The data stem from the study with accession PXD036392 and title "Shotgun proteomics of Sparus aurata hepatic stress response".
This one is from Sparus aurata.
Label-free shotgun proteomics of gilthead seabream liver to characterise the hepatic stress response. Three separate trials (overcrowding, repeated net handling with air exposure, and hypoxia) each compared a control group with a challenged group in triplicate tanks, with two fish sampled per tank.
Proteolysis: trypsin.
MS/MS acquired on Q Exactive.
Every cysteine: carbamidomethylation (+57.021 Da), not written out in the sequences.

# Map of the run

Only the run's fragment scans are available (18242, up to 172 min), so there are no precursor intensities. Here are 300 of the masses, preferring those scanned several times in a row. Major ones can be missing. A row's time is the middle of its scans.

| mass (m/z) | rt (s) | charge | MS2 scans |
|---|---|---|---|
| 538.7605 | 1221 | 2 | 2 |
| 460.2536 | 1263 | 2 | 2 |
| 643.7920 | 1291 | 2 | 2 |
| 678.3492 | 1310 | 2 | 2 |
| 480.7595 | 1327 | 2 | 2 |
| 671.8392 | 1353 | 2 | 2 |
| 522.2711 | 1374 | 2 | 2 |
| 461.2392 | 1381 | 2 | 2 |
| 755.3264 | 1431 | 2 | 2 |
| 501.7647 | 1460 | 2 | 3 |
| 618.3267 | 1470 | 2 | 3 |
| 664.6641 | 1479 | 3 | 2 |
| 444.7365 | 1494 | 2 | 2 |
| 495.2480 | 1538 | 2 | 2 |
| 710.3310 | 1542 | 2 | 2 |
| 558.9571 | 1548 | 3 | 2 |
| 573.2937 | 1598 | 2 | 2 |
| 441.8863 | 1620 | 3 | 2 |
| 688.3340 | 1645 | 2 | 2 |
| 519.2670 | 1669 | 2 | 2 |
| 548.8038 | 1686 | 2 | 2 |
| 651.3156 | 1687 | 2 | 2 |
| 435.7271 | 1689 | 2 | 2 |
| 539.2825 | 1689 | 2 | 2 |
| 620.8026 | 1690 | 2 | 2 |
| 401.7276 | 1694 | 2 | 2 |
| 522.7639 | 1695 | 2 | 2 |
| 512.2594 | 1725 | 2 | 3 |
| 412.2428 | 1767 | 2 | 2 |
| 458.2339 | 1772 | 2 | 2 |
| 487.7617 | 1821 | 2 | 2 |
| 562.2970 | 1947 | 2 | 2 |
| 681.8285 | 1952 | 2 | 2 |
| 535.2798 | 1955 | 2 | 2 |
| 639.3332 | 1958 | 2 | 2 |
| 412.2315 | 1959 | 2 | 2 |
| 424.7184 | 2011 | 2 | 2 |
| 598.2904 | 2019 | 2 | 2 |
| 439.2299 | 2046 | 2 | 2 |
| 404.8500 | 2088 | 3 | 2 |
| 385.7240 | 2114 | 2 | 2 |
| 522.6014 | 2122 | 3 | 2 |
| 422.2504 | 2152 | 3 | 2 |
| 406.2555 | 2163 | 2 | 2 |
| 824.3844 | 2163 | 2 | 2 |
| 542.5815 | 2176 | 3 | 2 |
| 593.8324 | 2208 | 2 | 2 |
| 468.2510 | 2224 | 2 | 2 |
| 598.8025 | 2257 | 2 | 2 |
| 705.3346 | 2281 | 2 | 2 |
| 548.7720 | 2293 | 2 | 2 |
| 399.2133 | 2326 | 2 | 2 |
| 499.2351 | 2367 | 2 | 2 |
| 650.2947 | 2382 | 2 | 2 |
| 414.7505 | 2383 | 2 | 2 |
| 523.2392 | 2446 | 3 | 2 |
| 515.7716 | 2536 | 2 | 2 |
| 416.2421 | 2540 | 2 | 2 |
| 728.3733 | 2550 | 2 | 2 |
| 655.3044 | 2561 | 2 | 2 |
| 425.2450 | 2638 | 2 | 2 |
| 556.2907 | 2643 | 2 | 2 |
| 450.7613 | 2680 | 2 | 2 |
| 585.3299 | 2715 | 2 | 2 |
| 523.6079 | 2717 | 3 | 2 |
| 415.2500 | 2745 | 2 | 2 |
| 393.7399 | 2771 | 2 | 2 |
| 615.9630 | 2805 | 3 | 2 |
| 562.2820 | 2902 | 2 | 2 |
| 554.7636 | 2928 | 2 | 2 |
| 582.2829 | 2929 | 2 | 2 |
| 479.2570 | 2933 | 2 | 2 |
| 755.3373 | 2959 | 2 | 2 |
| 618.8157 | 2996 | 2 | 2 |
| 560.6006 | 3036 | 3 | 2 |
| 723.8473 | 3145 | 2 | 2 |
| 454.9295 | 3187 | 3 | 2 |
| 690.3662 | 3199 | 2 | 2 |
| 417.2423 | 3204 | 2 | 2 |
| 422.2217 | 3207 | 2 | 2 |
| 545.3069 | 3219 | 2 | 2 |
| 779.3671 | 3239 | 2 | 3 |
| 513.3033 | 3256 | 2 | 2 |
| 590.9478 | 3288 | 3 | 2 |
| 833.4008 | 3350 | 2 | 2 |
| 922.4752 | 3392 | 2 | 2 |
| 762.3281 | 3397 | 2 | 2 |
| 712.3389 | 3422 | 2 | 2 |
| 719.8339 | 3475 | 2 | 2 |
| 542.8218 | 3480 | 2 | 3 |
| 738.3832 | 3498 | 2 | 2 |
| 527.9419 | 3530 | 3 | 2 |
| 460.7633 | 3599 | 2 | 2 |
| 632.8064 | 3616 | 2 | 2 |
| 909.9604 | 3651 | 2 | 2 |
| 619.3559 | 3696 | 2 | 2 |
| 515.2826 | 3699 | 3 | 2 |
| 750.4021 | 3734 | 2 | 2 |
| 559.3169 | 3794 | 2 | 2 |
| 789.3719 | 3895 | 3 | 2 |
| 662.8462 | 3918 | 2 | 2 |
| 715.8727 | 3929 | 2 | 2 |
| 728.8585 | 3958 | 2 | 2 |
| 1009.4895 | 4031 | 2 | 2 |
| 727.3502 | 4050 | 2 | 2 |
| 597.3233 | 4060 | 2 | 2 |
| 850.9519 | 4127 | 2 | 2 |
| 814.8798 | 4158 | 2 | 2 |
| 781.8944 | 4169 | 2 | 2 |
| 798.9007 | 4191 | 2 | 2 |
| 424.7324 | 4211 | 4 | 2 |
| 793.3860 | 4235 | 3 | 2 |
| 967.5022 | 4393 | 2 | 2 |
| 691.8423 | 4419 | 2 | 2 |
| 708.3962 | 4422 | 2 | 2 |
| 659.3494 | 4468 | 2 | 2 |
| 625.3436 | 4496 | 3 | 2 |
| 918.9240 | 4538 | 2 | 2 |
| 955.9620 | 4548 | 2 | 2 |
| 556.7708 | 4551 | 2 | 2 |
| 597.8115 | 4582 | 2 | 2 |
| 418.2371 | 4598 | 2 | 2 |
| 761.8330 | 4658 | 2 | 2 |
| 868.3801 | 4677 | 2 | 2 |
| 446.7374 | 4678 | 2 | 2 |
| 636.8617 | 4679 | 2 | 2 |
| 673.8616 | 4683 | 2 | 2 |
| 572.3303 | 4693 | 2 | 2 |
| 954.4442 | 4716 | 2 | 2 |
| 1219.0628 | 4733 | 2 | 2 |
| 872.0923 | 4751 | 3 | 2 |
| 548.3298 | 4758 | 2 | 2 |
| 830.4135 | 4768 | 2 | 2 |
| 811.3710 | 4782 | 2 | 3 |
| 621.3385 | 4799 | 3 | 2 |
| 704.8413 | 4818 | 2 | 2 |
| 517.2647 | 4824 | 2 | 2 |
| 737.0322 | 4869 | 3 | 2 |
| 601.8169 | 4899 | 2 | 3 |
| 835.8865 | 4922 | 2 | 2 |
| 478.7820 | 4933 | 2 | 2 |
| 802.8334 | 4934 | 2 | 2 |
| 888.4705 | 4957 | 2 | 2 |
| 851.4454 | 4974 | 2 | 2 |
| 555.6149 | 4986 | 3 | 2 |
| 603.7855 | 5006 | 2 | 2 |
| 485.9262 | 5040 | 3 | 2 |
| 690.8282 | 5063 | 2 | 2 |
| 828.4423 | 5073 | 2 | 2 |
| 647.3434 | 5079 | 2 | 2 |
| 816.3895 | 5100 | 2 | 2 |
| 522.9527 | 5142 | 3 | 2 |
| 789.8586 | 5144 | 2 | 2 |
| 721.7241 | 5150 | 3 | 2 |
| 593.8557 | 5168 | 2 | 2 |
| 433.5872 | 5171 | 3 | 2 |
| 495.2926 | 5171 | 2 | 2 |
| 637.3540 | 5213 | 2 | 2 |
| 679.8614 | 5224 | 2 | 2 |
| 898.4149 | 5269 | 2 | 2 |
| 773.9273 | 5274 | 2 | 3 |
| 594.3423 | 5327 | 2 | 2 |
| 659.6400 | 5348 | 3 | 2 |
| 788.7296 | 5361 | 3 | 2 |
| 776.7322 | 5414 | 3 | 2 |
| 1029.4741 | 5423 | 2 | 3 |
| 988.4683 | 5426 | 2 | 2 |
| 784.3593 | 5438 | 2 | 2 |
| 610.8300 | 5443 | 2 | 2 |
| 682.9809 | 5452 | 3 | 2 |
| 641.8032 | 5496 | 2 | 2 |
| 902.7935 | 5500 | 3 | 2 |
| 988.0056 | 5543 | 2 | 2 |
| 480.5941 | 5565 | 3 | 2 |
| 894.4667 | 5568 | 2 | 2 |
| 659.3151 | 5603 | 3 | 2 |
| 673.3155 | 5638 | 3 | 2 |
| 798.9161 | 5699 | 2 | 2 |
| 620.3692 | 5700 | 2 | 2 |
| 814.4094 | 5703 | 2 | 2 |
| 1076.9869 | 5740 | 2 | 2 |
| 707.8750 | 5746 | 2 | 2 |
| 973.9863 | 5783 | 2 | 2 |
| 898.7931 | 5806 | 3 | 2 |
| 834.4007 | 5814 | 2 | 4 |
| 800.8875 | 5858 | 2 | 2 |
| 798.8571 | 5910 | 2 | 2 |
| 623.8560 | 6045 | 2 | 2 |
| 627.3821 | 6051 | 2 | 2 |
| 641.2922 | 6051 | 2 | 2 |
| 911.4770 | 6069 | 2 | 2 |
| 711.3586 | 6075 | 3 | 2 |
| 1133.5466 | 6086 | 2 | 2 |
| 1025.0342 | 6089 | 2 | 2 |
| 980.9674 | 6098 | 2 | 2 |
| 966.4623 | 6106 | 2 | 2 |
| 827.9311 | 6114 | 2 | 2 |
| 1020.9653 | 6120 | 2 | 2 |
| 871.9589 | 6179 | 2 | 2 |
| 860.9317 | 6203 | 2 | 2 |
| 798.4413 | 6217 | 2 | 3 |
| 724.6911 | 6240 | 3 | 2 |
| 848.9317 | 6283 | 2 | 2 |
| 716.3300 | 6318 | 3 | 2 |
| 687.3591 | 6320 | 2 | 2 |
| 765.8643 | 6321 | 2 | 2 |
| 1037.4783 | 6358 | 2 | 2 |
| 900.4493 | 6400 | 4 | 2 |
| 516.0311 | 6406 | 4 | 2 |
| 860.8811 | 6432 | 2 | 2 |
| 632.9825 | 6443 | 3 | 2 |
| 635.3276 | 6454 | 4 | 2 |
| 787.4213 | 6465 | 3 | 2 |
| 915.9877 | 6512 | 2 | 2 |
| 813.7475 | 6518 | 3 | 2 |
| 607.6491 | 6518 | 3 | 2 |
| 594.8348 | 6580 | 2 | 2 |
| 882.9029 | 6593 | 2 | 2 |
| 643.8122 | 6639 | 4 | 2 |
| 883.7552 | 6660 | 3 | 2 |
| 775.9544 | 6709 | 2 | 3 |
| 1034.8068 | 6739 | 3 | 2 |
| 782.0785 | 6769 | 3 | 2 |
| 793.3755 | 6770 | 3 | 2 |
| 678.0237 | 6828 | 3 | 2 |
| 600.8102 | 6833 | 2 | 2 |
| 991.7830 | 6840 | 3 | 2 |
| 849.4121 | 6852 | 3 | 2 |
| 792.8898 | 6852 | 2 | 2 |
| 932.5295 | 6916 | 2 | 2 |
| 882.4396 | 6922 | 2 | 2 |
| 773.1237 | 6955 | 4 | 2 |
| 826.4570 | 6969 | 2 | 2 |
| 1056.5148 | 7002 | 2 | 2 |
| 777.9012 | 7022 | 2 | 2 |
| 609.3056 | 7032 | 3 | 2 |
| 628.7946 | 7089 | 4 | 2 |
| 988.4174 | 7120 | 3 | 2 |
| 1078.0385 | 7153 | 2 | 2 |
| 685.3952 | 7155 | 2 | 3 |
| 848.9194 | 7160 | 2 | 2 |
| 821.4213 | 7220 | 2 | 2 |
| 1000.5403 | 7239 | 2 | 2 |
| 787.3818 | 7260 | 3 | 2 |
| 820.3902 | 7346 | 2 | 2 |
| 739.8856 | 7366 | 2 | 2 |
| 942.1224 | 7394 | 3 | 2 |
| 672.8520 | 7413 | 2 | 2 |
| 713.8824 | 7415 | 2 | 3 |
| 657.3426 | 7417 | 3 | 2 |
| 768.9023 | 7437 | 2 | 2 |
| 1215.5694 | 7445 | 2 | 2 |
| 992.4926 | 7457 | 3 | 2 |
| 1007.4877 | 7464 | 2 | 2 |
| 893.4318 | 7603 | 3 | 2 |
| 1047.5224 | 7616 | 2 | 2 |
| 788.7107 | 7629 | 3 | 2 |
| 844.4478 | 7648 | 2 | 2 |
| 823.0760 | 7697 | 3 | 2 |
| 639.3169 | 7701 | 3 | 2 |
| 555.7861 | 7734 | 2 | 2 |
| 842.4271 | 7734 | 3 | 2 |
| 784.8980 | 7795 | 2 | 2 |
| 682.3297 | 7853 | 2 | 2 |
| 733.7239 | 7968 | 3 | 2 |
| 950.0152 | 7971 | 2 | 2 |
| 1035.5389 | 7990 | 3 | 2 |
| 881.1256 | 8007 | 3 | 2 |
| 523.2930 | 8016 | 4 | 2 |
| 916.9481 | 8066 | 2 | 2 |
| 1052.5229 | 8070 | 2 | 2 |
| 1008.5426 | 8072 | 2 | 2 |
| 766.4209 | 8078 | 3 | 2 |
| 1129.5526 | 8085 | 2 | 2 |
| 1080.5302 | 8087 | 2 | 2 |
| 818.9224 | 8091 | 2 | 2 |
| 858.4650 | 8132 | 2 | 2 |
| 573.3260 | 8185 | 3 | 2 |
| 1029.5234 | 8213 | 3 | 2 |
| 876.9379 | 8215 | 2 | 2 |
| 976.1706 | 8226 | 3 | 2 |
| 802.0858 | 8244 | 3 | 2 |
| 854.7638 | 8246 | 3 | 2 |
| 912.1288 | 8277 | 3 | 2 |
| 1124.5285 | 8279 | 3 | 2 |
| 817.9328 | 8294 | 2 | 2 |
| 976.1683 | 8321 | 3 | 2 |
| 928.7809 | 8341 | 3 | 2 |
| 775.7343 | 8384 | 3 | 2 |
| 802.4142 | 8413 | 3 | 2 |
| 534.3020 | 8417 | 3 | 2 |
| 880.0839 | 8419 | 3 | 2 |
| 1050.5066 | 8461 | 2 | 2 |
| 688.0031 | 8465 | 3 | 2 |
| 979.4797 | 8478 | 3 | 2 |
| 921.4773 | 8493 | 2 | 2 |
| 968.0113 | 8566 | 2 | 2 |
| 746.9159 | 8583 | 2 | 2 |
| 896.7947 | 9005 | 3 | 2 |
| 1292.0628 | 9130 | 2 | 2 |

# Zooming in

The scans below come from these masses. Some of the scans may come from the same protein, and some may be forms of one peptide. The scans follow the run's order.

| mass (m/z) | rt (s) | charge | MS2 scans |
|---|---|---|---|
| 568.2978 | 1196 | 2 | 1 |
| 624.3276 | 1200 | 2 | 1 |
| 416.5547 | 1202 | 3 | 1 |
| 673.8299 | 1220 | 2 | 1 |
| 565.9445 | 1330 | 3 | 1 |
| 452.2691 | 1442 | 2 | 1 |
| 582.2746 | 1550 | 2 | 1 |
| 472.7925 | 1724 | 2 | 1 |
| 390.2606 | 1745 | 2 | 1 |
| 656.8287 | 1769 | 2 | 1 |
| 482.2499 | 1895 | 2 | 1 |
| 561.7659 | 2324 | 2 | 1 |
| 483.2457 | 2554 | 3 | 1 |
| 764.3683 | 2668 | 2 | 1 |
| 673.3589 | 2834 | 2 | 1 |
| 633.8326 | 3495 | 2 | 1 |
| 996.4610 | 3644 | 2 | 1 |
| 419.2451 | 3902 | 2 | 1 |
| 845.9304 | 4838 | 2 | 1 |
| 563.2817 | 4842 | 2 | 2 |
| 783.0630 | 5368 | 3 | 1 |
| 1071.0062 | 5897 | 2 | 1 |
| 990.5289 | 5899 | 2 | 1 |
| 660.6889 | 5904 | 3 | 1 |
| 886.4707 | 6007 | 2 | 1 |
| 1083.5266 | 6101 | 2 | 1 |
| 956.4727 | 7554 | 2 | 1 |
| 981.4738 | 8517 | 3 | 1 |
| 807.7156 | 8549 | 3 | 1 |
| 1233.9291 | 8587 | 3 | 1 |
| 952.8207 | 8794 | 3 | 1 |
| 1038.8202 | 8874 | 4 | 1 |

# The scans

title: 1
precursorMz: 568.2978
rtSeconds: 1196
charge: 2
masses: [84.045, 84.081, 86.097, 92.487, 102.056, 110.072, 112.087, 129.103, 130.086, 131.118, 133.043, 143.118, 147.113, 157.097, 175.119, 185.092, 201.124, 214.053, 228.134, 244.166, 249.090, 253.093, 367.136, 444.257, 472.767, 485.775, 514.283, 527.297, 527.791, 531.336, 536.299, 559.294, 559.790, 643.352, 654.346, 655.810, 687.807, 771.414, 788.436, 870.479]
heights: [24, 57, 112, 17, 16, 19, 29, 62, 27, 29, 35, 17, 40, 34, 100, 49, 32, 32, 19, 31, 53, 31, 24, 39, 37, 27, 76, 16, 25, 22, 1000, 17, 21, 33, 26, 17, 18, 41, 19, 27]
ID: TM[Oxidation]VQESLRR, probability 99%
Source protein: Urocanate hydratase (UROC1, A0A671VXR9)
Fragment assignments: 84.045 imm(E-H2O) | 86.097 imm(L/I) | 102.056 imm(E) | 112.087 imm(R-NH3) | 175.119 y1 | 185.092 b2-CH4SO | 249.090 b2 | 444.257 y7 2+ | 531.336 y4 | 536.299 precursor-CH4SO 2+ | 559.294 precursor-H2O 2+ | 559.790 precursor-NH3 2+ | 643.352 y5-NH3 | 771.414 y6-NH3 | 788.436 y6 | 870.479 y7-NH3

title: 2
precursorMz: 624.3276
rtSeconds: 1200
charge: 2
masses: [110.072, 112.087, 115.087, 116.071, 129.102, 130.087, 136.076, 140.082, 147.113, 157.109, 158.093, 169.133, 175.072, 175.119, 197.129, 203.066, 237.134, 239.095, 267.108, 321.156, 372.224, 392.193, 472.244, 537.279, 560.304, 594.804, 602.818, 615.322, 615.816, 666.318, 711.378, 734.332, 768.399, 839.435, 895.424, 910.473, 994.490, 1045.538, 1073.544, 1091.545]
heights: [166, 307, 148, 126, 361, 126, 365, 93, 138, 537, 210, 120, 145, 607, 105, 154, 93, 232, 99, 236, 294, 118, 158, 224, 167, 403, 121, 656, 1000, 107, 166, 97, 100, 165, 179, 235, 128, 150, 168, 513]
ID: RPVAGTEGAAYR, probability 99%
Source protein: Testin (TES, A0A671V1X9)
Fragment assignments: 112.087 imm(R-NH3) | 136.076 imm(Y) | 157.109 y1-H2O | 158.093 y1-NH3 | 169.133 internal PV-CO | 175.119 y1 | 197.129 internal PV | 237.134 b2-NH3 | 321.156 y2-NH3 | 392.193 y3-NH3 | 537.279 y5 | 615.322 precursor-H2O 2+ | 615.816 precursor-NH3 2+ | 666.318 y6 | 711.378 b7 | 768.399 b8 | 839.435 b9 | 895.424 y9 | 910.473 b10 | 994.490 y10 | 1045.538 a11 | 1073.544 b11 | 1091.545 y11

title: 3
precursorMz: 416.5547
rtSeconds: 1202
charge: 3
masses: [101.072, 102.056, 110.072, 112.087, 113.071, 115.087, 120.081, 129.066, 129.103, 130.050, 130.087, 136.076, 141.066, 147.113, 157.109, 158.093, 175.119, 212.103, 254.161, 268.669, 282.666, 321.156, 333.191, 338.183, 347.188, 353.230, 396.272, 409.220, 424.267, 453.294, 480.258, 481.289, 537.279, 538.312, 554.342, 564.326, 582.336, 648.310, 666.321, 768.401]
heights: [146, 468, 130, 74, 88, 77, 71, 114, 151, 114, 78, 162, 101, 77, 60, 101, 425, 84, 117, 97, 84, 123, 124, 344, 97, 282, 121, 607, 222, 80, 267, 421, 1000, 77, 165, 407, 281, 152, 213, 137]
Same neutral mass as scan 2, in a different charge state and at about the same time. Shared peaks include scan 2's b8, y1, y5 and y6.
ID: RPVAGTEGAAYR, probability 99%
Source protein: Testin (TES, A0A671V1X9)
Fragment assignments: 101.072 internal AG-CO | 102.056 imm(E) | 112.087 imm(R-NH3) | 129.066 internal AG | 136.076 imm(Y) | 157.109 y1-H2O | 158.093 y1-NH3 | 175.119 y1 | 254.161 b2 | 282.666 b6-H2O 2+ | 321.156 y2-NH3 | 338.183 y2 | 347.188 b7-H2O 2+ | 353.230 b3 | 396.272 a4 | 409.220 y3 | 424.267 b4 | 453.294 a5 | 480.258 y4 | 481.289 b5 | 537.279 y5 | 554.342 a6 | 564.326 b6-H2O | 582.336 b6 | 648.310 y6-H2O | 666.321 y6 | 768.401 b8

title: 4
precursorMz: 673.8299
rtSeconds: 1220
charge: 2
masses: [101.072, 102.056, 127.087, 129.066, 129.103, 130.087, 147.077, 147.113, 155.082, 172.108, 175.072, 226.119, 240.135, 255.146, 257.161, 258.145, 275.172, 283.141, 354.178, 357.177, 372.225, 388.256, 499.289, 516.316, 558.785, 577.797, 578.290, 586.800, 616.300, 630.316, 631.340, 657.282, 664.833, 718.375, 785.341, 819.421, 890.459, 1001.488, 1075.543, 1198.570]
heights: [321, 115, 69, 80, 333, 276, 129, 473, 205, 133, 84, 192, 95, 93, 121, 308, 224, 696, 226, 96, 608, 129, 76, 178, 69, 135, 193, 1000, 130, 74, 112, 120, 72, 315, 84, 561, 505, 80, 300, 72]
ID: SSPGQATSDQIQK, probability 99%
Source protein: Uncharacterized protein (ppp4r1l, A0A671U3J2)
Fragment assignments: 101.072 imm(Q) | 127.087 internal PG-CO | 129.103 y1-H2O | 130.087 y1-NH3 | 147.077 a2 | 147.113 y1 | 155.082 internal PG | 175.072 b2 | 257.161 y2-H2O | 258.145 y2-NH3 | 275.172 y2 | 283.141 internal PGQ | 354.178 internal PGQA | 357.177 internal DQI | 388.256 y3 | 499.289 y4-NH3 | 516.316 y4 | 577.797 y11-H2O 2+ | 578.290 y11-NH3 2+ | 586.800 y11 2+ | 630.316 y12 2+ | 631.340 y5 | 664.833 precursor-H2O 2+ | 718.375 y6 | 819.421 y7 | 890.459 y8 | 1001.488 y9-NH3 | 1075.543 y10

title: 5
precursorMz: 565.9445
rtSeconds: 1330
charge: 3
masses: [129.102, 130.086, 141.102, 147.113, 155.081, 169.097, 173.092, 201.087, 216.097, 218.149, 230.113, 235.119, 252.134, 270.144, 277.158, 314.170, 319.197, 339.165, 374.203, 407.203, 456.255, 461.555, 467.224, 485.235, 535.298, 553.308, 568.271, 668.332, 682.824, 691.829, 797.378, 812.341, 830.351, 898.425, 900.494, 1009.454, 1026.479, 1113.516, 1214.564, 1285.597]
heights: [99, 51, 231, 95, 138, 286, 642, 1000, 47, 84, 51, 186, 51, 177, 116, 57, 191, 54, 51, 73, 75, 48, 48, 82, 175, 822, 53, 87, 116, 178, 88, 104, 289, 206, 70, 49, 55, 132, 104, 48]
ID: AEIPATSQTEDPHTAK, probability 99%
Source protein: DnaJ (Hsp40) homolog, subfamily C, member 12 (DNAJC12, A0A671TS70)
Fragment assignments: 129.102 y1-H2O | 130.086 y1-NH3 | 141.102 internal PA-CO | 147.113 y1 | 169.097 internal PA | 173.092 a2 | 201.087 b2 | 216.097 internal SQ | 218.149 y2 | 230.113 internal QT | 235.119 internal PH | 252.134 internal PAT-H2O | 270.144 internal PAT | 277.158 y5 2+ | 314.170 b3 | 319.197 y3 | 407.203 internal PHTA | 456.255 y4 | 461.555 y13 3+ | 485.235 internal PATSQ | 535.298 y5-H2O | 553.308 y5 | 668.332 y6 | 682.824 y13-H2O 2+ | 691.829 y13 2+ | 797.378 y7 | 898.425 y8 | 1009.454 y9-NH3 | 1026.479 y9 | 1113.516 y10 | 1214.564 y11 | 1285.597 y12

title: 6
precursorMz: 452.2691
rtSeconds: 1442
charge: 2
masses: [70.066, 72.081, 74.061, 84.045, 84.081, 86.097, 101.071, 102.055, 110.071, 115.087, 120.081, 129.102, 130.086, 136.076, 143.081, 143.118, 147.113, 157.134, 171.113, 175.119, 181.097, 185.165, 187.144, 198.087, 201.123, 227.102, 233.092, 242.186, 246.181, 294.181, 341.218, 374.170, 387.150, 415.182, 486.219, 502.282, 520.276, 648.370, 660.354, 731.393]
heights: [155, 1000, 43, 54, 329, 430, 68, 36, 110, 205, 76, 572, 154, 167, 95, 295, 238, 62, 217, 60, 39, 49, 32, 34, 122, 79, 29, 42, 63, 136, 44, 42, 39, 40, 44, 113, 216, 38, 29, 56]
ID: AALKPEFK, probability 99%
Source protein: ATP synthase F1 subunit epsilon (atp5f1e, A0A671VJG6)
Fragment assignments: 70.066 imm(P) | 84.045 imm(E-H2O) | 84.081 imm(K-NH3) | 86.097 imm(L/I) | 102.055 imm(E) | 115.087 a2 | 120.081 imm(F) | 129.102 y1-H2O | 130.086 y1-NH3 | 143.081 b2 | 147.113 y1 | 294.181 y2 | 374.170 internal PEF | 520.276 y4 | 648.370 y5

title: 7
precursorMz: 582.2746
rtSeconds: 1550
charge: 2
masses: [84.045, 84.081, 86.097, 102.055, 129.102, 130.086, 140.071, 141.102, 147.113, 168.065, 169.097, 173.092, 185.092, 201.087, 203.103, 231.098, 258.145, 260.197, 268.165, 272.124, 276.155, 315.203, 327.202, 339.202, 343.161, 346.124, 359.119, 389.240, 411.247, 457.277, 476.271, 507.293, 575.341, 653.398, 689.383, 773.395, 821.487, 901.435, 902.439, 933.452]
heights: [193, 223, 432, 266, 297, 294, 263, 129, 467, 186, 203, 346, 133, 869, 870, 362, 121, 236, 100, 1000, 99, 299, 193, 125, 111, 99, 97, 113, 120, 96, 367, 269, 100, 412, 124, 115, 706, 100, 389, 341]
ID: TEDENVSLEK, probability 99%
Source protein: B box-type domain-containing protein (si:dkey-183c6.9, A0A671URJ1)
Fragment assignments: 84.045 imm(E-H2O) | 84.081 imm(K-NH3) | 86.097 imm(L/I) | 102.055 imm(E) | 129.102 y1-H2O | 130.086 y1-NH3 | 147.113 y1 | 203.103 a2 | 231.098 b2 | 258.145 y2-H2O | 276.155 y2 | 343.161 internal ENV | 346.124 b3 | 359.119 internal DEN | 389.240 y3 | 476.271 y4 | 575.341 y5 | 689.383 y6 | 933.452 y8

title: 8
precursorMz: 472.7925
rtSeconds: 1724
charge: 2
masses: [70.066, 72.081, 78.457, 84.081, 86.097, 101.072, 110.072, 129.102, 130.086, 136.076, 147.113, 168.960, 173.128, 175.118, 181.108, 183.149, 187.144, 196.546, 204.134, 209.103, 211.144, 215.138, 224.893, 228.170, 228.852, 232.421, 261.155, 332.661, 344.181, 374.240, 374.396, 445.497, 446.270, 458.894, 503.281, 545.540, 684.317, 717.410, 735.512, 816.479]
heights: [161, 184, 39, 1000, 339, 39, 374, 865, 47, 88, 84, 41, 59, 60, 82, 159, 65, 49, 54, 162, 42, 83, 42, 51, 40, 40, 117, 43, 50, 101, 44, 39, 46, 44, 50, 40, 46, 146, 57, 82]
ID: KVTLELGGK, probability 99%
Source protein: aldehyde dehydrogenase (NAD(+)) (ALDH2, A0A671XID6)
Fragment assignments: 72.081 imm(V) | 84.081 imm(K-NH3) | 86.097 imm(L/I) | 129.102 y1-H2O | 130.086 y1-NH3 | 147.113 y1 | 204.134 y2 | 211.144 b2-NH3 | 228.170 b2 | 261.155 y3 | 344.181 internal TLE | 374.240 y4 | 503.281 y5 | 717.410 y7 | 816.479 y8

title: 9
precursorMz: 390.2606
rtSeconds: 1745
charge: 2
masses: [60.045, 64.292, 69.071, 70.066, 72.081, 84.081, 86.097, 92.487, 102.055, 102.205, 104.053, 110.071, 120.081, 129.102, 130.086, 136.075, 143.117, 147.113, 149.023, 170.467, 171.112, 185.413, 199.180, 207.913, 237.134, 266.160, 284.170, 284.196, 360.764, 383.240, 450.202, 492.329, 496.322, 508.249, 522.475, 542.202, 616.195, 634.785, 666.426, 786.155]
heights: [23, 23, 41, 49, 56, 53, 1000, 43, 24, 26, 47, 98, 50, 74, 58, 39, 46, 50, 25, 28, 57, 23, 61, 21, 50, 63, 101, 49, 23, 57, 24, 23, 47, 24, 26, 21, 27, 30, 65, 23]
ID: IGLIVHK, probability 90%
Source protein: 4-hydroxy-2-oxoglutarate aldolase, mitochondrial (HOGA1, A0A671WT36)
Fragment assignments: 72.081 imm(V) | 84.081 imm(K-NH3) | 86.097 imm(L/I) | 110.071 imm(H) | 129.102 y1-H2O | 130.086 y1-NH3 | 143.117 a2 | 147.113 y1 | 171.112 b2 | 237.134 internal VH | 266.160 y2-H2O | 284.170 y2 | 284.196 b3 | 383.240 y3 | 496.322 y4 | 666.426 y6

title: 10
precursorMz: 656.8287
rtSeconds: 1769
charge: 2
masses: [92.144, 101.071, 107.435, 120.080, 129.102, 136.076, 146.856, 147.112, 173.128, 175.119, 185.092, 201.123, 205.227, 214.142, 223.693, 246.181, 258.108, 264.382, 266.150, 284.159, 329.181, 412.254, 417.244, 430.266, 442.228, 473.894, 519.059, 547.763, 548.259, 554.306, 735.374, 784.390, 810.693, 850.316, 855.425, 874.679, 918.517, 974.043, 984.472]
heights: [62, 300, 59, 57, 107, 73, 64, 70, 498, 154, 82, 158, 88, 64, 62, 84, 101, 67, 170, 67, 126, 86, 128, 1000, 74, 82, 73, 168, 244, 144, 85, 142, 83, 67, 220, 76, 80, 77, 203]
ID: SLQEAETHLER, probability 99%
Source protein: SIS domain-containing protein (gckr, A0A671YWS5)
Fragment assignments: 101.071 imm(Q) | 173.128 a2 | 175.119 y1 | 201.123 b2 | 329.181 b3 | 417.244 y3 | 442.228 internal LQEA | 547.763 y9-H2O 2+ | 548.259 y9-NH3 2+ | 554.306 y4 | 784.390 y6 | 855.425 y7 | 984.472 y8

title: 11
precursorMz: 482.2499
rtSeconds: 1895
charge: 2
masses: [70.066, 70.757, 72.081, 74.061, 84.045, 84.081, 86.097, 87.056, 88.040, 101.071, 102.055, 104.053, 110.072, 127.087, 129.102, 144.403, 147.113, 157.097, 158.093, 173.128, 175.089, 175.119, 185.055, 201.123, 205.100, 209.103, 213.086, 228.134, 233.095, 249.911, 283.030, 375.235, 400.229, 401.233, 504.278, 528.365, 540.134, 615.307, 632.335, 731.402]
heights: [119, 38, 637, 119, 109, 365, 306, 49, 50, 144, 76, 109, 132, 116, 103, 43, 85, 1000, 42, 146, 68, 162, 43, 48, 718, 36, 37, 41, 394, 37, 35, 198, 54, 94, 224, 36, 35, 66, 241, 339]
ID: TMVQESLR, probability 99%
Source protein: Urocanate hydratase (UROC1, A0A671VXR9)
Fragment assignments: 72.081 imm(V) | 74.061 a1 | 84.045 imm(E-H2O) | 86.097 imm(L/I) | 101.071 imm(Q) | 102.055 imm(E) | 104.053 imm(M) | 158.093 y1-NH3 | 173.128 internal SL-CO | 175.119 y1 | 201.123 internal SL | 205.100 a2 | 228.134 internal VQ | 233.095 b2 | 375.235 y3 | 504.278 y4 | 615.307 y5-NH3 | 632.335 y5 | 731.402 y6

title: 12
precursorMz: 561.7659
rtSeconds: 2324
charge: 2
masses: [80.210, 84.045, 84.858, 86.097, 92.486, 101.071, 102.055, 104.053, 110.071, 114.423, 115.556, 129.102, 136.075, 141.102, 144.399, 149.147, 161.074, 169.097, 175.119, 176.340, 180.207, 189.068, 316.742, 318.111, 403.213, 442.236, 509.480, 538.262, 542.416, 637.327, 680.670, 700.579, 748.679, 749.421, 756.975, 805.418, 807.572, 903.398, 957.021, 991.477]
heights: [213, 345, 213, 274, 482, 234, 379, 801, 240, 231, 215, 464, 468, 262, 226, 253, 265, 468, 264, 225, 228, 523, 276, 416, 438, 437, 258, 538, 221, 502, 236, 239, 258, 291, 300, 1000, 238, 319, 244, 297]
ID: MGEPAVYAER, probability 99%
Source protein: Testin (TES, A0A671V1X9)
Fragment assignments: 84.045 imm(E-H2O) | 102.055 imm(E) | 104.053 imm(M) | 136.075 imm(Y) | 141.102 internal PA-CO | 161.074 a2 | 169.097 internal PA | 175.119 y1 | 189.068 b2 | 318.111 b3 | 403.213 y7 2+ | 538.262 y4 | 637.327 y5 | 805.418 y7 | 991.477 y9

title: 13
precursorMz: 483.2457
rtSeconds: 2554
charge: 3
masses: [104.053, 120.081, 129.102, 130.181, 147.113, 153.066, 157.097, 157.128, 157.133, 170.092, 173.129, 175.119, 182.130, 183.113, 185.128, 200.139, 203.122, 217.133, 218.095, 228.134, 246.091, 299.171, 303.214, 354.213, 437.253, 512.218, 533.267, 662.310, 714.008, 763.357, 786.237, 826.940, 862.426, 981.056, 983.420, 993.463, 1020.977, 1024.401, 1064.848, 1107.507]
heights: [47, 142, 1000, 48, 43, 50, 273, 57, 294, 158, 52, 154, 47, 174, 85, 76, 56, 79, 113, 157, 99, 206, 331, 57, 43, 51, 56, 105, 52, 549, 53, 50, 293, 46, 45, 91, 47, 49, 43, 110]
ID: GVAINMVTEDDKR, probability 99%
Source protein: RNA helicase (LOC115589498, A0A671XKQ0)
Fragment assignments: 104.053 imm(M) | 129.102 a2 | 157.097 b2 | 157.133 internal AI-CO | 175.119 y1 | 185.128 internal AI | 200.139 a3 | 218.095 internal NM-CO | 228.134 b3 | 246.091 internal NM | 299.171 internal AIN | 303.214 y2 | 437.253 b5-H2O | 533.267 y4 | 662.310 y5 | 763.357 y6 | 862.426 y7 | 993.463 y8 | 1107.507 y9

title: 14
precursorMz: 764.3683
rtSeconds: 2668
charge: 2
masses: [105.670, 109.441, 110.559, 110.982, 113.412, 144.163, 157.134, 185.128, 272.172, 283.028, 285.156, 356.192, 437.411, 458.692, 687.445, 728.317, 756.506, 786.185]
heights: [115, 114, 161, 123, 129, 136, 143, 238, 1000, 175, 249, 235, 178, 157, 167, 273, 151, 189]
ID: ALLSSQEAPEDDPR, probability 60%
Source protein: SIS domain-containing protein (gckr, A0A671YWS5), if the peptide is right
Fragment assignments: 157.134 a2 | 185.128 b2 | 272.172 y2 | 728.317 y6

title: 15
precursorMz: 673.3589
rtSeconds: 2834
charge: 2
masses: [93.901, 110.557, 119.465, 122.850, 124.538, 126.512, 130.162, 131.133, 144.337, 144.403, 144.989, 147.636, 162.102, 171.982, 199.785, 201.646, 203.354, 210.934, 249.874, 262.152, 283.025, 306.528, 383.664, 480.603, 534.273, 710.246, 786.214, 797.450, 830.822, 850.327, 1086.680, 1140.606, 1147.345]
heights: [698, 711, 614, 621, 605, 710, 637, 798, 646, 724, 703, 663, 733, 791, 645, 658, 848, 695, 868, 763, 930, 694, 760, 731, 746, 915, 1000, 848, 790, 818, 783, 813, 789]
ID: RLELLGDSAESR, probability 60%
Source protein: Eukaryotic translation elongation factor 1 epsilon 1 (EEF1E1, A0A671VQ13), if the peptide is right
Fragment assignments: 262.152 y2 | 534.273 b10-NH3 2+ | 797.450 b7

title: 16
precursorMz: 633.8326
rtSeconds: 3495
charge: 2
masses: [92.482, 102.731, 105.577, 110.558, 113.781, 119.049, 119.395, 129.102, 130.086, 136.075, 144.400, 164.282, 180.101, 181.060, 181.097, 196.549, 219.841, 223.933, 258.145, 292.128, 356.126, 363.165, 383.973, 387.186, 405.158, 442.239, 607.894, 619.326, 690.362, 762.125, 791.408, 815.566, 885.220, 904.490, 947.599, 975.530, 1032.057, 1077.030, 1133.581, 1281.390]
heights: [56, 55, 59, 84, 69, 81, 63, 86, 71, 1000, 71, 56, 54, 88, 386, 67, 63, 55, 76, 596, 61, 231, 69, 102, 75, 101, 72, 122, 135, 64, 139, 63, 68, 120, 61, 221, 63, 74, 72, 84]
ID: YQAITATLEEK, probability 99%
Source protein: Large ribosomal subunit protein uL13 (RPL13A, A0A671TW57)
Fragment assignments: 129.102 y1-H2O | 130.086 y1-NH3 | 136.075 imm(Y) | 258.145 y2-H2O | 292.128 b2 | 363.165 b3 | 387.186 y3-H2O | 619.326 y5 | 690.362 y6 | 791.408 y7 | 904.490 y8 | 975.530 y9

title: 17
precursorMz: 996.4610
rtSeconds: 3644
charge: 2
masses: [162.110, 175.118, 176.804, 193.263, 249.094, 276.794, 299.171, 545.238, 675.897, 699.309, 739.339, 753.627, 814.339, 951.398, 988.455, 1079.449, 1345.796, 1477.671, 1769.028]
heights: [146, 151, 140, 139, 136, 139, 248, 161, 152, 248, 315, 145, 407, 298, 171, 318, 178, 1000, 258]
ID: LGQSEPTSLQHDMETYR, probability 90%
Source protein: Transketolase (TKTL2, A0A671UQV0)
Fragment assignments: 175.118 y1 | 299.171 b3 | 699.309 y5 | 739.339 y12 2+ | 814.339 y6 | 951.398 y7 | 1079.449 y8 | 1477.671 y12

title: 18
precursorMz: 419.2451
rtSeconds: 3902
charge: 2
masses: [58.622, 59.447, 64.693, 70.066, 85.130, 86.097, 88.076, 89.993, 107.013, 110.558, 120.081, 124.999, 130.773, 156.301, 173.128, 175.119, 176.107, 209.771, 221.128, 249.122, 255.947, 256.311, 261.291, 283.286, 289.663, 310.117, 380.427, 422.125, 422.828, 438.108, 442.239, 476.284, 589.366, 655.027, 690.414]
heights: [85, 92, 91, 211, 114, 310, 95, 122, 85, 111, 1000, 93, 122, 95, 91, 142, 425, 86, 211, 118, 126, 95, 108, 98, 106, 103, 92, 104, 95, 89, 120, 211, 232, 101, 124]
ID: FTLSTLR, probability 98%
Source protein: Cytochrome P450, family 2, subfamily Y, polypeptide 3 (LOC115575969, A0A671WT51)
Fragment assignments: 86.097 imm(L/I) | 120.081 imm(F) | 175.119 y1 | 221.128 a2 | 249.122 b2 | 476.284 y4 | 589.366 y5 | 690.414 y6

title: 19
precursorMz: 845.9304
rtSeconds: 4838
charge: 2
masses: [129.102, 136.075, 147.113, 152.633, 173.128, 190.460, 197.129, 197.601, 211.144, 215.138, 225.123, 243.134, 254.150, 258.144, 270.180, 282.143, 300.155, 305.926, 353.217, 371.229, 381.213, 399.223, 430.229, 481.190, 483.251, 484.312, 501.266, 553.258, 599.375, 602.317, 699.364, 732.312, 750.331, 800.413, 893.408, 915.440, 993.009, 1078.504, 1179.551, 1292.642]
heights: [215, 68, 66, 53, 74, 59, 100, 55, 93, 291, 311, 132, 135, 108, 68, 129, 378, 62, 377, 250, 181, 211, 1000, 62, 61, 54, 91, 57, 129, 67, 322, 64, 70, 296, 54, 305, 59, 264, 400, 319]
ID: ELGVITYDTPTAPGEK, probability 99%
Source protein: Valine--tRNA ligase (VARS1, A0A671YKS2)
Fragment assignments: 129.102 y1-H2O | 136.075 imm(Y) | 147.113 y1 | 215.138 a2 | 225.123 b2-H2O | 243.134 b2 | 258.144 y2-H2O | 270.180 internal LGV | 282.143 b3-H2O | 300.155 b3 | 371.229 a4 | 381.213 b4-H2O | 399.223 b4 | 430.229 y4 | 481.190 internal TYDT | 483.251 y5-H2O | 501.266 y5 | 553.258 internal PTAPGE | 602.317 y6 | 699.364 y7 | 800.413 y8 | 915.440 y9 | 1078.504 y10 | 1179.551 y11 | 1292.642 y12

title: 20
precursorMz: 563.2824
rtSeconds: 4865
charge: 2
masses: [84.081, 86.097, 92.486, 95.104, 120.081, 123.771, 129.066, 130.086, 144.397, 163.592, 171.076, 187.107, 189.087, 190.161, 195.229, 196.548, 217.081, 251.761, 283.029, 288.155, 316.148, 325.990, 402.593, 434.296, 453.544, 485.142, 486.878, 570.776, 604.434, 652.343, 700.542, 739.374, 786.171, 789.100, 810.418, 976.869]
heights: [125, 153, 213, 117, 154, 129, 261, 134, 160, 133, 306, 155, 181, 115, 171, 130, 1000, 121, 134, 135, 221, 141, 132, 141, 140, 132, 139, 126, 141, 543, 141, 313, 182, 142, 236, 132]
ID: TDVASPFGGFK, probability 90%
Source protein: Aldehyde dehydrogenase 1 family member L1 (ALDH1L1, A0A671UEE5)
Fragment assignments: 84.081 imm(K-NH3) | 120.081 imm(F) | 130.086 y1-NH3 | 189.087 a2 | 217.081 b2 | 288.155 a3 | 316.148 b3 | 652.343 y6 | 739.374 y7 | 810.418 y8

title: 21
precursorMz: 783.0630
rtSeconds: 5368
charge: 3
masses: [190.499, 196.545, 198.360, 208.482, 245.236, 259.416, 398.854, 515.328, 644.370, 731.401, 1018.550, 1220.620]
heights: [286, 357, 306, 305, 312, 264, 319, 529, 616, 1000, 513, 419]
ID: LQATLDQTQQDSSSLSELQVR, probability 90%
Source protein: Ribosome binding protein 1a (RRBP1, A0A671YV38)
Fragment assignments: 515.328 y4 | 644.370 y5 | 731.401 y6 | 1018.550 y9

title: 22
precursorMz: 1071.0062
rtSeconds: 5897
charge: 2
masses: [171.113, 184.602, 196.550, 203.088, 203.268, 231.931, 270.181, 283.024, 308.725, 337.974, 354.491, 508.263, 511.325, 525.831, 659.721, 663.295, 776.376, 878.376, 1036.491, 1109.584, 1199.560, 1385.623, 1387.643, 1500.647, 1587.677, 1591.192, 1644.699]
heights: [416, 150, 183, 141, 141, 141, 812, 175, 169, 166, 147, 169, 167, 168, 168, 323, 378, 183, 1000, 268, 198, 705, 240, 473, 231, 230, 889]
ID: GLVVQGSNGEYPYLTEEER with an M+1 precursor, probability 90%
Source protein: 4-hydroxy-2-oxoglutarate aldolase, mitochondrial (HOGA1, A0A671WT36)
Fragment assignments: 171.113 b2 | 270.181 b3 | 663.295 y5 | 776.376 y6 | 1036.491 y8 | 1199.560 y9 | 1385.623 y11

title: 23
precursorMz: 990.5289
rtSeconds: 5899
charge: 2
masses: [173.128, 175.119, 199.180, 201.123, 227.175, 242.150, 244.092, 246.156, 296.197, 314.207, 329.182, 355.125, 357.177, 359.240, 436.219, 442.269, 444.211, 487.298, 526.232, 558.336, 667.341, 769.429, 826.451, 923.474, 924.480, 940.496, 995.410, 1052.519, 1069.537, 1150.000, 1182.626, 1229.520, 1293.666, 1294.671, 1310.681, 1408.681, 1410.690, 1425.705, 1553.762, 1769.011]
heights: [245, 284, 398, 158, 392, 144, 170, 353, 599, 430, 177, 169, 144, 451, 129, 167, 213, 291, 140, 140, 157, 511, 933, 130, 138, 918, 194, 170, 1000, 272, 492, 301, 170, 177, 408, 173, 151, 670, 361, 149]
ID: ILSLQDQLENGPNAQLAR, probability 99%
Source protein: Ribosome binding protein 1a (RRBP1, A0A671YV38)
Fragment assignments: 173.128 internal LS-CO | 175.119 y1 | 199.180 a2 | 201.123 internal LS | 227.175 b2 | 242.150 internal LQ | 244.092 internal QD | 246.156 y2 | 296.197 b3-H2O | 314.207 b3 | 329.182 internal SLQ | 357.177 internal LQD | 359.240 y3 | 442.269 internal LSLQ | 444.211 internal SLQD | 487.298 y4 | 558.336 y5 | 769.429 y7 | 826.451 y8 | 923.474 y9-NH3 | 924.480 y9-NH3 iso1 | 940.496 y9 | 1052.519 y10-NH3 | 1069.537 y10 | 1182.626 y11 | 1293.666 y12-NH3 | 1294.671 y12-NH3 iso1 | 1310.681 y12 | 1408.681 y13-NH3 | 1425.705 y13 | 1553.762 y14

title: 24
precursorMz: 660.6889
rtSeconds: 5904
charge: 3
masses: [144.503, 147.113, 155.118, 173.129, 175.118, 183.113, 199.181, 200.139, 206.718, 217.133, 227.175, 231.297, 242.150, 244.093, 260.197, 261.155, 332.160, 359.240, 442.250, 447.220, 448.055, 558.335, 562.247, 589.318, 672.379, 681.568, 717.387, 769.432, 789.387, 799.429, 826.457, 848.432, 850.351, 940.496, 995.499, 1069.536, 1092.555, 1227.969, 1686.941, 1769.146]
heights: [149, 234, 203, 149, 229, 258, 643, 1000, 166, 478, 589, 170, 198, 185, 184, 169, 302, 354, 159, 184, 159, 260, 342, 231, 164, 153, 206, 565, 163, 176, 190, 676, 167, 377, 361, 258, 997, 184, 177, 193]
The same neutral mass as scan 23, at another charge and at about the same time. Recurring here: scan 23's b2, y1, y3, y5, y7, y8, y9 and y10.
ID: ILSLQDQLENGPNAQLAR, probability 99%
Source protein: Ribosome binding protein 1a (RRBP1, A0A671YV38)
Fragment assignments: 175.118 y1 | 199.181 a2 | 227.175 b2 | 359.240 y3 | 558.335 y5 | 672.379 y6 | 769.432 y7 | 826.457 y8 | 940.496 y9 | 1069.536 y10

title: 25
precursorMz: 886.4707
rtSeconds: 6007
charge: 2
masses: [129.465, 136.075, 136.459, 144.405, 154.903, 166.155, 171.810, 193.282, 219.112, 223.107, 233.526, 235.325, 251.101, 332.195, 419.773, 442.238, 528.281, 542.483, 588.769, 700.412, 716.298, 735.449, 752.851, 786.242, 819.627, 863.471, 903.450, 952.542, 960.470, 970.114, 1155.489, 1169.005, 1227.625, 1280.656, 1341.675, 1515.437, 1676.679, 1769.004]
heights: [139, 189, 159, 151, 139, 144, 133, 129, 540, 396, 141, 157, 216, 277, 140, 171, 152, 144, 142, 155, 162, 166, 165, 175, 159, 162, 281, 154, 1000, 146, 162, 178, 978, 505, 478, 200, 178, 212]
ID: AFLVNPAVGPEAISGSSR, probability 90%
Source protein: SIS domain-containing protein (gckr, A0A671YWS5)
Fragment assignments: 219.112 b2 | 332.195 b3 | 528.281 b5-NH3 | 903.450 y9 | 960.470 y10 | 1227.625 y13 | 1341.675 y14

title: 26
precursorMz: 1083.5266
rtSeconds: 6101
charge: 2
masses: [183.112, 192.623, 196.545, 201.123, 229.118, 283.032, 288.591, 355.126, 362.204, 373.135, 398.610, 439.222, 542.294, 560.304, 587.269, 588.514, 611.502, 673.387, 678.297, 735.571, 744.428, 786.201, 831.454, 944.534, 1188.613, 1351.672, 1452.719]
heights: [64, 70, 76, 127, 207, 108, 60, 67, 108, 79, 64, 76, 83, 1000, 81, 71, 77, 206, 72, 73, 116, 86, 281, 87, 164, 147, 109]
ID: EVIDQETYDEISALPTSQK, probability 99%
Source protein: PYD and CARD domain containing (LOC115567534, A0A671Y652)
Fragment assignments: 201.123 a2 | 229.118 b2 | 355.126 internal DQE-H2O | 362.204 y3 | 373.135 internal DQE | 439.222 b4-H2O | 542.294 y5-H2O | 560.304 y5 | 673.387 y6 | 744.428 y7 | 831.454 y8 | 944.534 y9 | 1188.613 y11 | 1351.672 y12 | 1452.719 y13

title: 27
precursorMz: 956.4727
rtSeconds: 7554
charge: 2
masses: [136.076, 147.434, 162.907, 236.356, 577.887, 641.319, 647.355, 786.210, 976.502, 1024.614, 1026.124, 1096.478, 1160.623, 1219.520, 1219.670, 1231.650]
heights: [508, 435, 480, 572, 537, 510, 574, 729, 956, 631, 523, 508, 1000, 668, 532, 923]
ID: LMSDFSAALNNFQAVQR, probability 60%
Source protein: Syntaxin-12 (STX12, A0A671W866), if the peptide is right
Fragment assignments: 976.502 y8 | 1160.623 y10 | 1231.650 y11

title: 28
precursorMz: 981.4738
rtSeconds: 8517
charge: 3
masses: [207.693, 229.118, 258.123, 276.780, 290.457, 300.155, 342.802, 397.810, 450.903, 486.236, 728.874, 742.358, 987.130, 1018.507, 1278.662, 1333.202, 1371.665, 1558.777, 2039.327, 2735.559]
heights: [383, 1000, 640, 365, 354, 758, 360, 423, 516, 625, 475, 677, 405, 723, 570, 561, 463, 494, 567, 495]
ID: DLAWYQNSLNDGSTVFIYLHGNTGTR, probability 60%
Source protein: Si:ch211-117n7.7 (LOC115597206, A0A671XLF6), if the peptide is right
Fragment assignments: 229.118 b2 | 258.123 internal AW | 300.155 b3 | 486.236 b4 | 742.358 y7 | 1018.507 y9 | 1278.662 y11

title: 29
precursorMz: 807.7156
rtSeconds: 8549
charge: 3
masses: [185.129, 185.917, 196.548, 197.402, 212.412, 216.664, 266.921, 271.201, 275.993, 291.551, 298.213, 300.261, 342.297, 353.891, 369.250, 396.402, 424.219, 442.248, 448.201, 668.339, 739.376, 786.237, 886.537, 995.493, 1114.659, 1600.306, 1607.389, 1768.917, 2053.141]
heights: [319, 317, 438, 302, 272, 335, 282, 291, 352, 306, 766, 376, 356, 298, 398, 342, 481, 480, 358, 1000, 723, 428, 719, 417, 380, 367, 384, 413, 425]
ID: AGTVWINCYDVFGAQAPFGGYK, probability 60%
Source protein: aldehyde dehydrogenase (NAD(+)) (ALDH2, A0A671XID6), if the peptide is right
Fragment assignments: 424.219 y4 | 668.339 y6 | 739.376 y7 | 995.493 y10

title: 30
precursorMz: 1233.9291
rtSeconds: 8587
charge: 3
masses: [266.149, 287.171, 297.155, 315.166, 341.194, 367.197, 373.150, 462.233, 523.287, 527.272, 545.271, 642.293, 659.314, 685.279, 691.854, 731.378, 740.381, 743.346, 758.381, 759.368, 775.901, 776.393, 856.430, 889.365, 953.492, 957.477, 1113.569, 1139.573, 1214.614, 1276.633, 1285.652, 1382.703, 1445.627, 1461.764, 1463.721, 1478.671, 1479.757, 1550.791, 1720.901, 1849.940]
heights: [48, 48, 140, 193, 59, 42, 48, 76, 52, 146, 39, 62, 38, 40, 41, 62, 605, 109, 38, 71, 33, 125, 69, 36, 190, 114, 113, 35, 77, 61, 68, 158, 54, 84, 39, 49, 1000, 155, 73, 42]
ID: NTVFTNVGETSDGGVWWEGLAPPATGVTLTDWHGK, probability 75%
Fragment assignments: 266.149 internal APP | 287.171 a3 | 297.155 b3-H2O | 315.166 b3 | 341.194 y3 | 367.197 internal PPAT | 373.150 internal WEG | 462.233 b4 | 523.287 internal PPATGV | 527.272 y4 | 545.271 b5-H2O | 642.293 y5 | 659.314 b6-H2O | 691.854 y13 2+ | 731.378 y14-H2O 2+ | 740.381 y14 2+ | 743.346 y6 | 758.381 b7-H2O | 759.368 b7-NH3 | 775.901 y15 2+ | 776.393 b7 | 856.430 y7 | 957.477 y8 | 1113.569 y10 | 1214.614 y11 | 1285.652 y12 | 1382.703 y13 | 1478.671 b15 | 1479.757 y14 | 1550.791 y15 | 1720.901 y17 | 1849.940 y18

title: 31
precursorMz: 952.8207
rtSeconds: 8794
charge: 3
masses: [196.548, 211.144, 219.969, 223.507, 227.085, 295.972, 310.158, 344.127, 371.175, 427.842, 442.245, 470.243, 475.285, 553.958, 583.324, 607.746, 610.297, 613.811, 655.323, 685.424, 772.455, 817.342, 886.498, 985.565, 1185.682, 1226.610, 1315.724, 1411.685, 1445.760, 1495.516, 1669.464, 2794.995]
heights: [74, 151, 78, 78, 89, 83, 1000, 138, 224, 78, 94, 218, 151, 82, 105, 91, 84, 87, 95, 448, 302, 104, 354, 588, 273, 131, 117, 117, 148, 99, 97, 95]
ID: no peptide assigned

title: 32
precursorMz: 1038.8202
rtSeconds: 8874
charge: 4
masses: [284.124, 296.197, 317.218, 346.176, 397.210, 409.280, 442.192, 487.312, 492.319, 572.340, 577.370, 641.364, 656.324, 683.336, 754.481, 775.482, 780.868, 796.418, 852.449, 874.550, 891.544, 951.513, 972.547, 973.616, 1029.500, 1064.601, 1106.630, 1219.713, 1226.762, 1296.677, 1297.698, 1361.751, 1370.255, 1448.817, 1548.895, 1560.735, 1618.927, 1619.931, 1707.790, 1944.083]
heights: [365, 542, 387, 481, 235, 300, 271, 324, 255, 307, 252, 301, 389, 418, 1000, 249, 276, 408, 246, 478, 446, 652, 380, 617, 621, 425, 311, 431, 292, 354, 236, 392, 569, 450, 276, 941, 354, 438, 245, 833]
ID: VADSSPVPVVLYSVPANTGLELPLDAVTQLSQHPNILGLK, probability 90%
Source protein: 4-hydroxy-2-oxoglutarate aldolase, mitochondrial (HOGA1, A0A671WT36)
Fragment assignments: 296.197 internal VPV | 317.218 y3 | 397.210 internal PLDA | 409.280 internal PVVL | 442.192 b5-H2O | 492.319 internal PVPVV | 572.340 internal PVVLY | 656.324 b7 | 754.481 y7 | 852.449 b9 | 891.544 y8 | 951.513 b10 | 972.547 y18 2+ | 1064.601 b11 | 1106.630 y10 | 1219.713 y11 | 1296.677 b13-H2O | 1361.751 y26-NH3 2+ | 1370.255 y26 2+ | 1448.817 y13 | 1618.927 y15 | 1619.931 y15 iso1 | 1944.083 y18
Likely also present: ILAHNLIVVIASYFPADFTPEAHVSFDK, 3+, precursor 1038.88. Ions: 775.482 b7 | 874.550 b8 | 973.616 b9 | 1029.500 y9 | 1560.735 y14 | 1707.790 y15

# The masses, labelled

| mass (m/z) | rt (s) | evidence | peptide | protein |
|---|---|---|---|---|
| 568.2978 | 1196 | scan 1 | TM[Oxidation]VQESLRR | UROC1 |
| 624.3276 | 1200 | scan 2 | RPVAGTEGAAYR | TES |
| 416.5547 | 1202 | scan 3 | RPVAGTEGAAYR | TES |
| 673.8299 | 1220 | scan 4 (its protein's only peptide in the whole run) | SSPGQATSDQIQK | ppp4r1l (rests on one peptide) |
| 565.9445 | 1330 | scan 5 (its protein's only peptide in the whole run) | AEIPATSQTEDPHTAK | DNAJC12 (rests on one peptide) |
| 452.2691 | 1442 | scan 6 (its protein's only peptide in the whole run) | AALKPEFK | atp5f1e (rests on one peptide) |
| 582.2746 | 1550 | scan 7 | TEDENVSLEK | si:dkey-183c6.9 |
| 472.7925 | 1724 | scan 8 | KVTLELGGK | ALDH2 |
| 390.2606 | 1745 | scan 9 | IGLIVHK | HOGA1 |
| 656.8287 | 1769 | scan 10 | SLQEAETHLER | gckr |
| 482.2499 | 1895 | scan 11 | TMVQESLR | UROC1 |
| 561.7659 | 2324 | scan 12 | MGEPAVYAER | TES |
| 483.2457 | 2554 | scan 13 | GVAINMVTEDDKR | RNA helicase (A0A671XKQ0) |
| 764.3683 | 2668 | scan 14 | ALLSSQEAPEDDPR (uncertain) | gckr, if the peptide is right |
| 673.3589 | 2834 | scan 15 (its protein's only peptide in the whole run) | RLELLGDSAESR (uncertain) | EEF1E1, if the peptide is right (rests on one peptide) |
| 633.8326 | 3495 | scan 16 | YQAITATLEEK | RPL13A |
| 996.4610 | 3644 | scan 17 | LGQSEPTSLQHDMETYR | TKTL2 |
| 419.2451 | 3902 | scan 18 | FTLSTLR | Cytochrome P450, family 2, subfamily Y, polypeptide 3 (A0A671WT51) |
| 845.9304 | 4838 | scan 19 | ELGVITYDTPTAPGEK | VARS1 |
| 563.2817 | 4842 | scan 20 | TDVASPFGGFK | ALDH1L1 |
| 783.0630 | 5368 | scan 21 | LQATLDQTQQDSSSLSELQVR | RRBP1 |
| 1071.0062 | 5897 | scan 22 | GLVVQGSNGEYPYLTEEER with an M+1 precursor | HOGA1 |
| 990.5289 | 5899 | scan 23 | ILSLQDQLENGPNAQLAR | RRBP1 |
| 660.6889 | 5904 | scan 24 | ILSLQDQLENGPNAQLAR | RRBP1 |
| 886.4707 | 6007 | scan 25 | AFLVNPAVGPEAISGSSR | gckr |
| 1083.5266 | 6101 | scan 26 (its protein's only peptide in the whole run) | EVIDQETYDEISALPTSQK | PYD and CARD domain containing (A0A671Y652) (rests on one peptide) |
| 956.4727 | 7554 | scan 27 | LMSDFSAALNNFQAVQR (uncertain) | STX12, if the peptide is right |
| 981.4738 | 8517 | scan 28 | DLAWYQNSLNDGSTVFIYLHGNTGTR (uncertain) | Si:ch211-117n7.7 (A0A671XLF6), if the peptide is right |
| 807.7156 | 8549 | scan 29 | AGTVWINCYDVFGAQAPFGGYK (uncertain) | ALDH2, if the peptide is right |
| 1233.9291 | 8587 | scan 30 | NTVFTNVGETSDGGVWWEGLAPPATGVTLTDWHGK (uncertain) | - |
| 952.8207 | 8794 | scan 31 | unknown | - |
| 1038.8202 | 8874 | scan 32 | VADSSPVPVVLYSVPANTGLELPLDAVTQLSQHPNILGLK | HOGA1 |

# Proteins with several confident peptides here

- Scans 1 and 11: 2 peptides of Urocanate hydratase (UROC1, A0A671VXR9). These scans cover residues 393-401 of its 691 residues.
- Scans 2, 3 and 12: 2 peptides of Testin (TES, A0A671V1X9). These scans cover residues 211-222 and 510-519 of its 687 residues.
- Scans 9, 22 and 32: 3 peptides of 4-hydroxy-2-oxoglutarate aldolase, mitochondrial (HOGA1, A0A671WT36). These scans cover residues 72-90, 158-197 and 206-212 of its 328 residues.
- Scans 10 and 25: 2 peptides of SIS domain-containing protein (gckr, A0A671YWS5). These scans cover residues 237-254 and 578-588 of its 615 residues. Scan 14 may belong here too.
- Scans 21, 23 and 24: 2 peptides of Ribosome binding protein 1a (RRBP1, A0A671YV38). These scans cover residues 445-462 and 566-586 of its 1092 residues.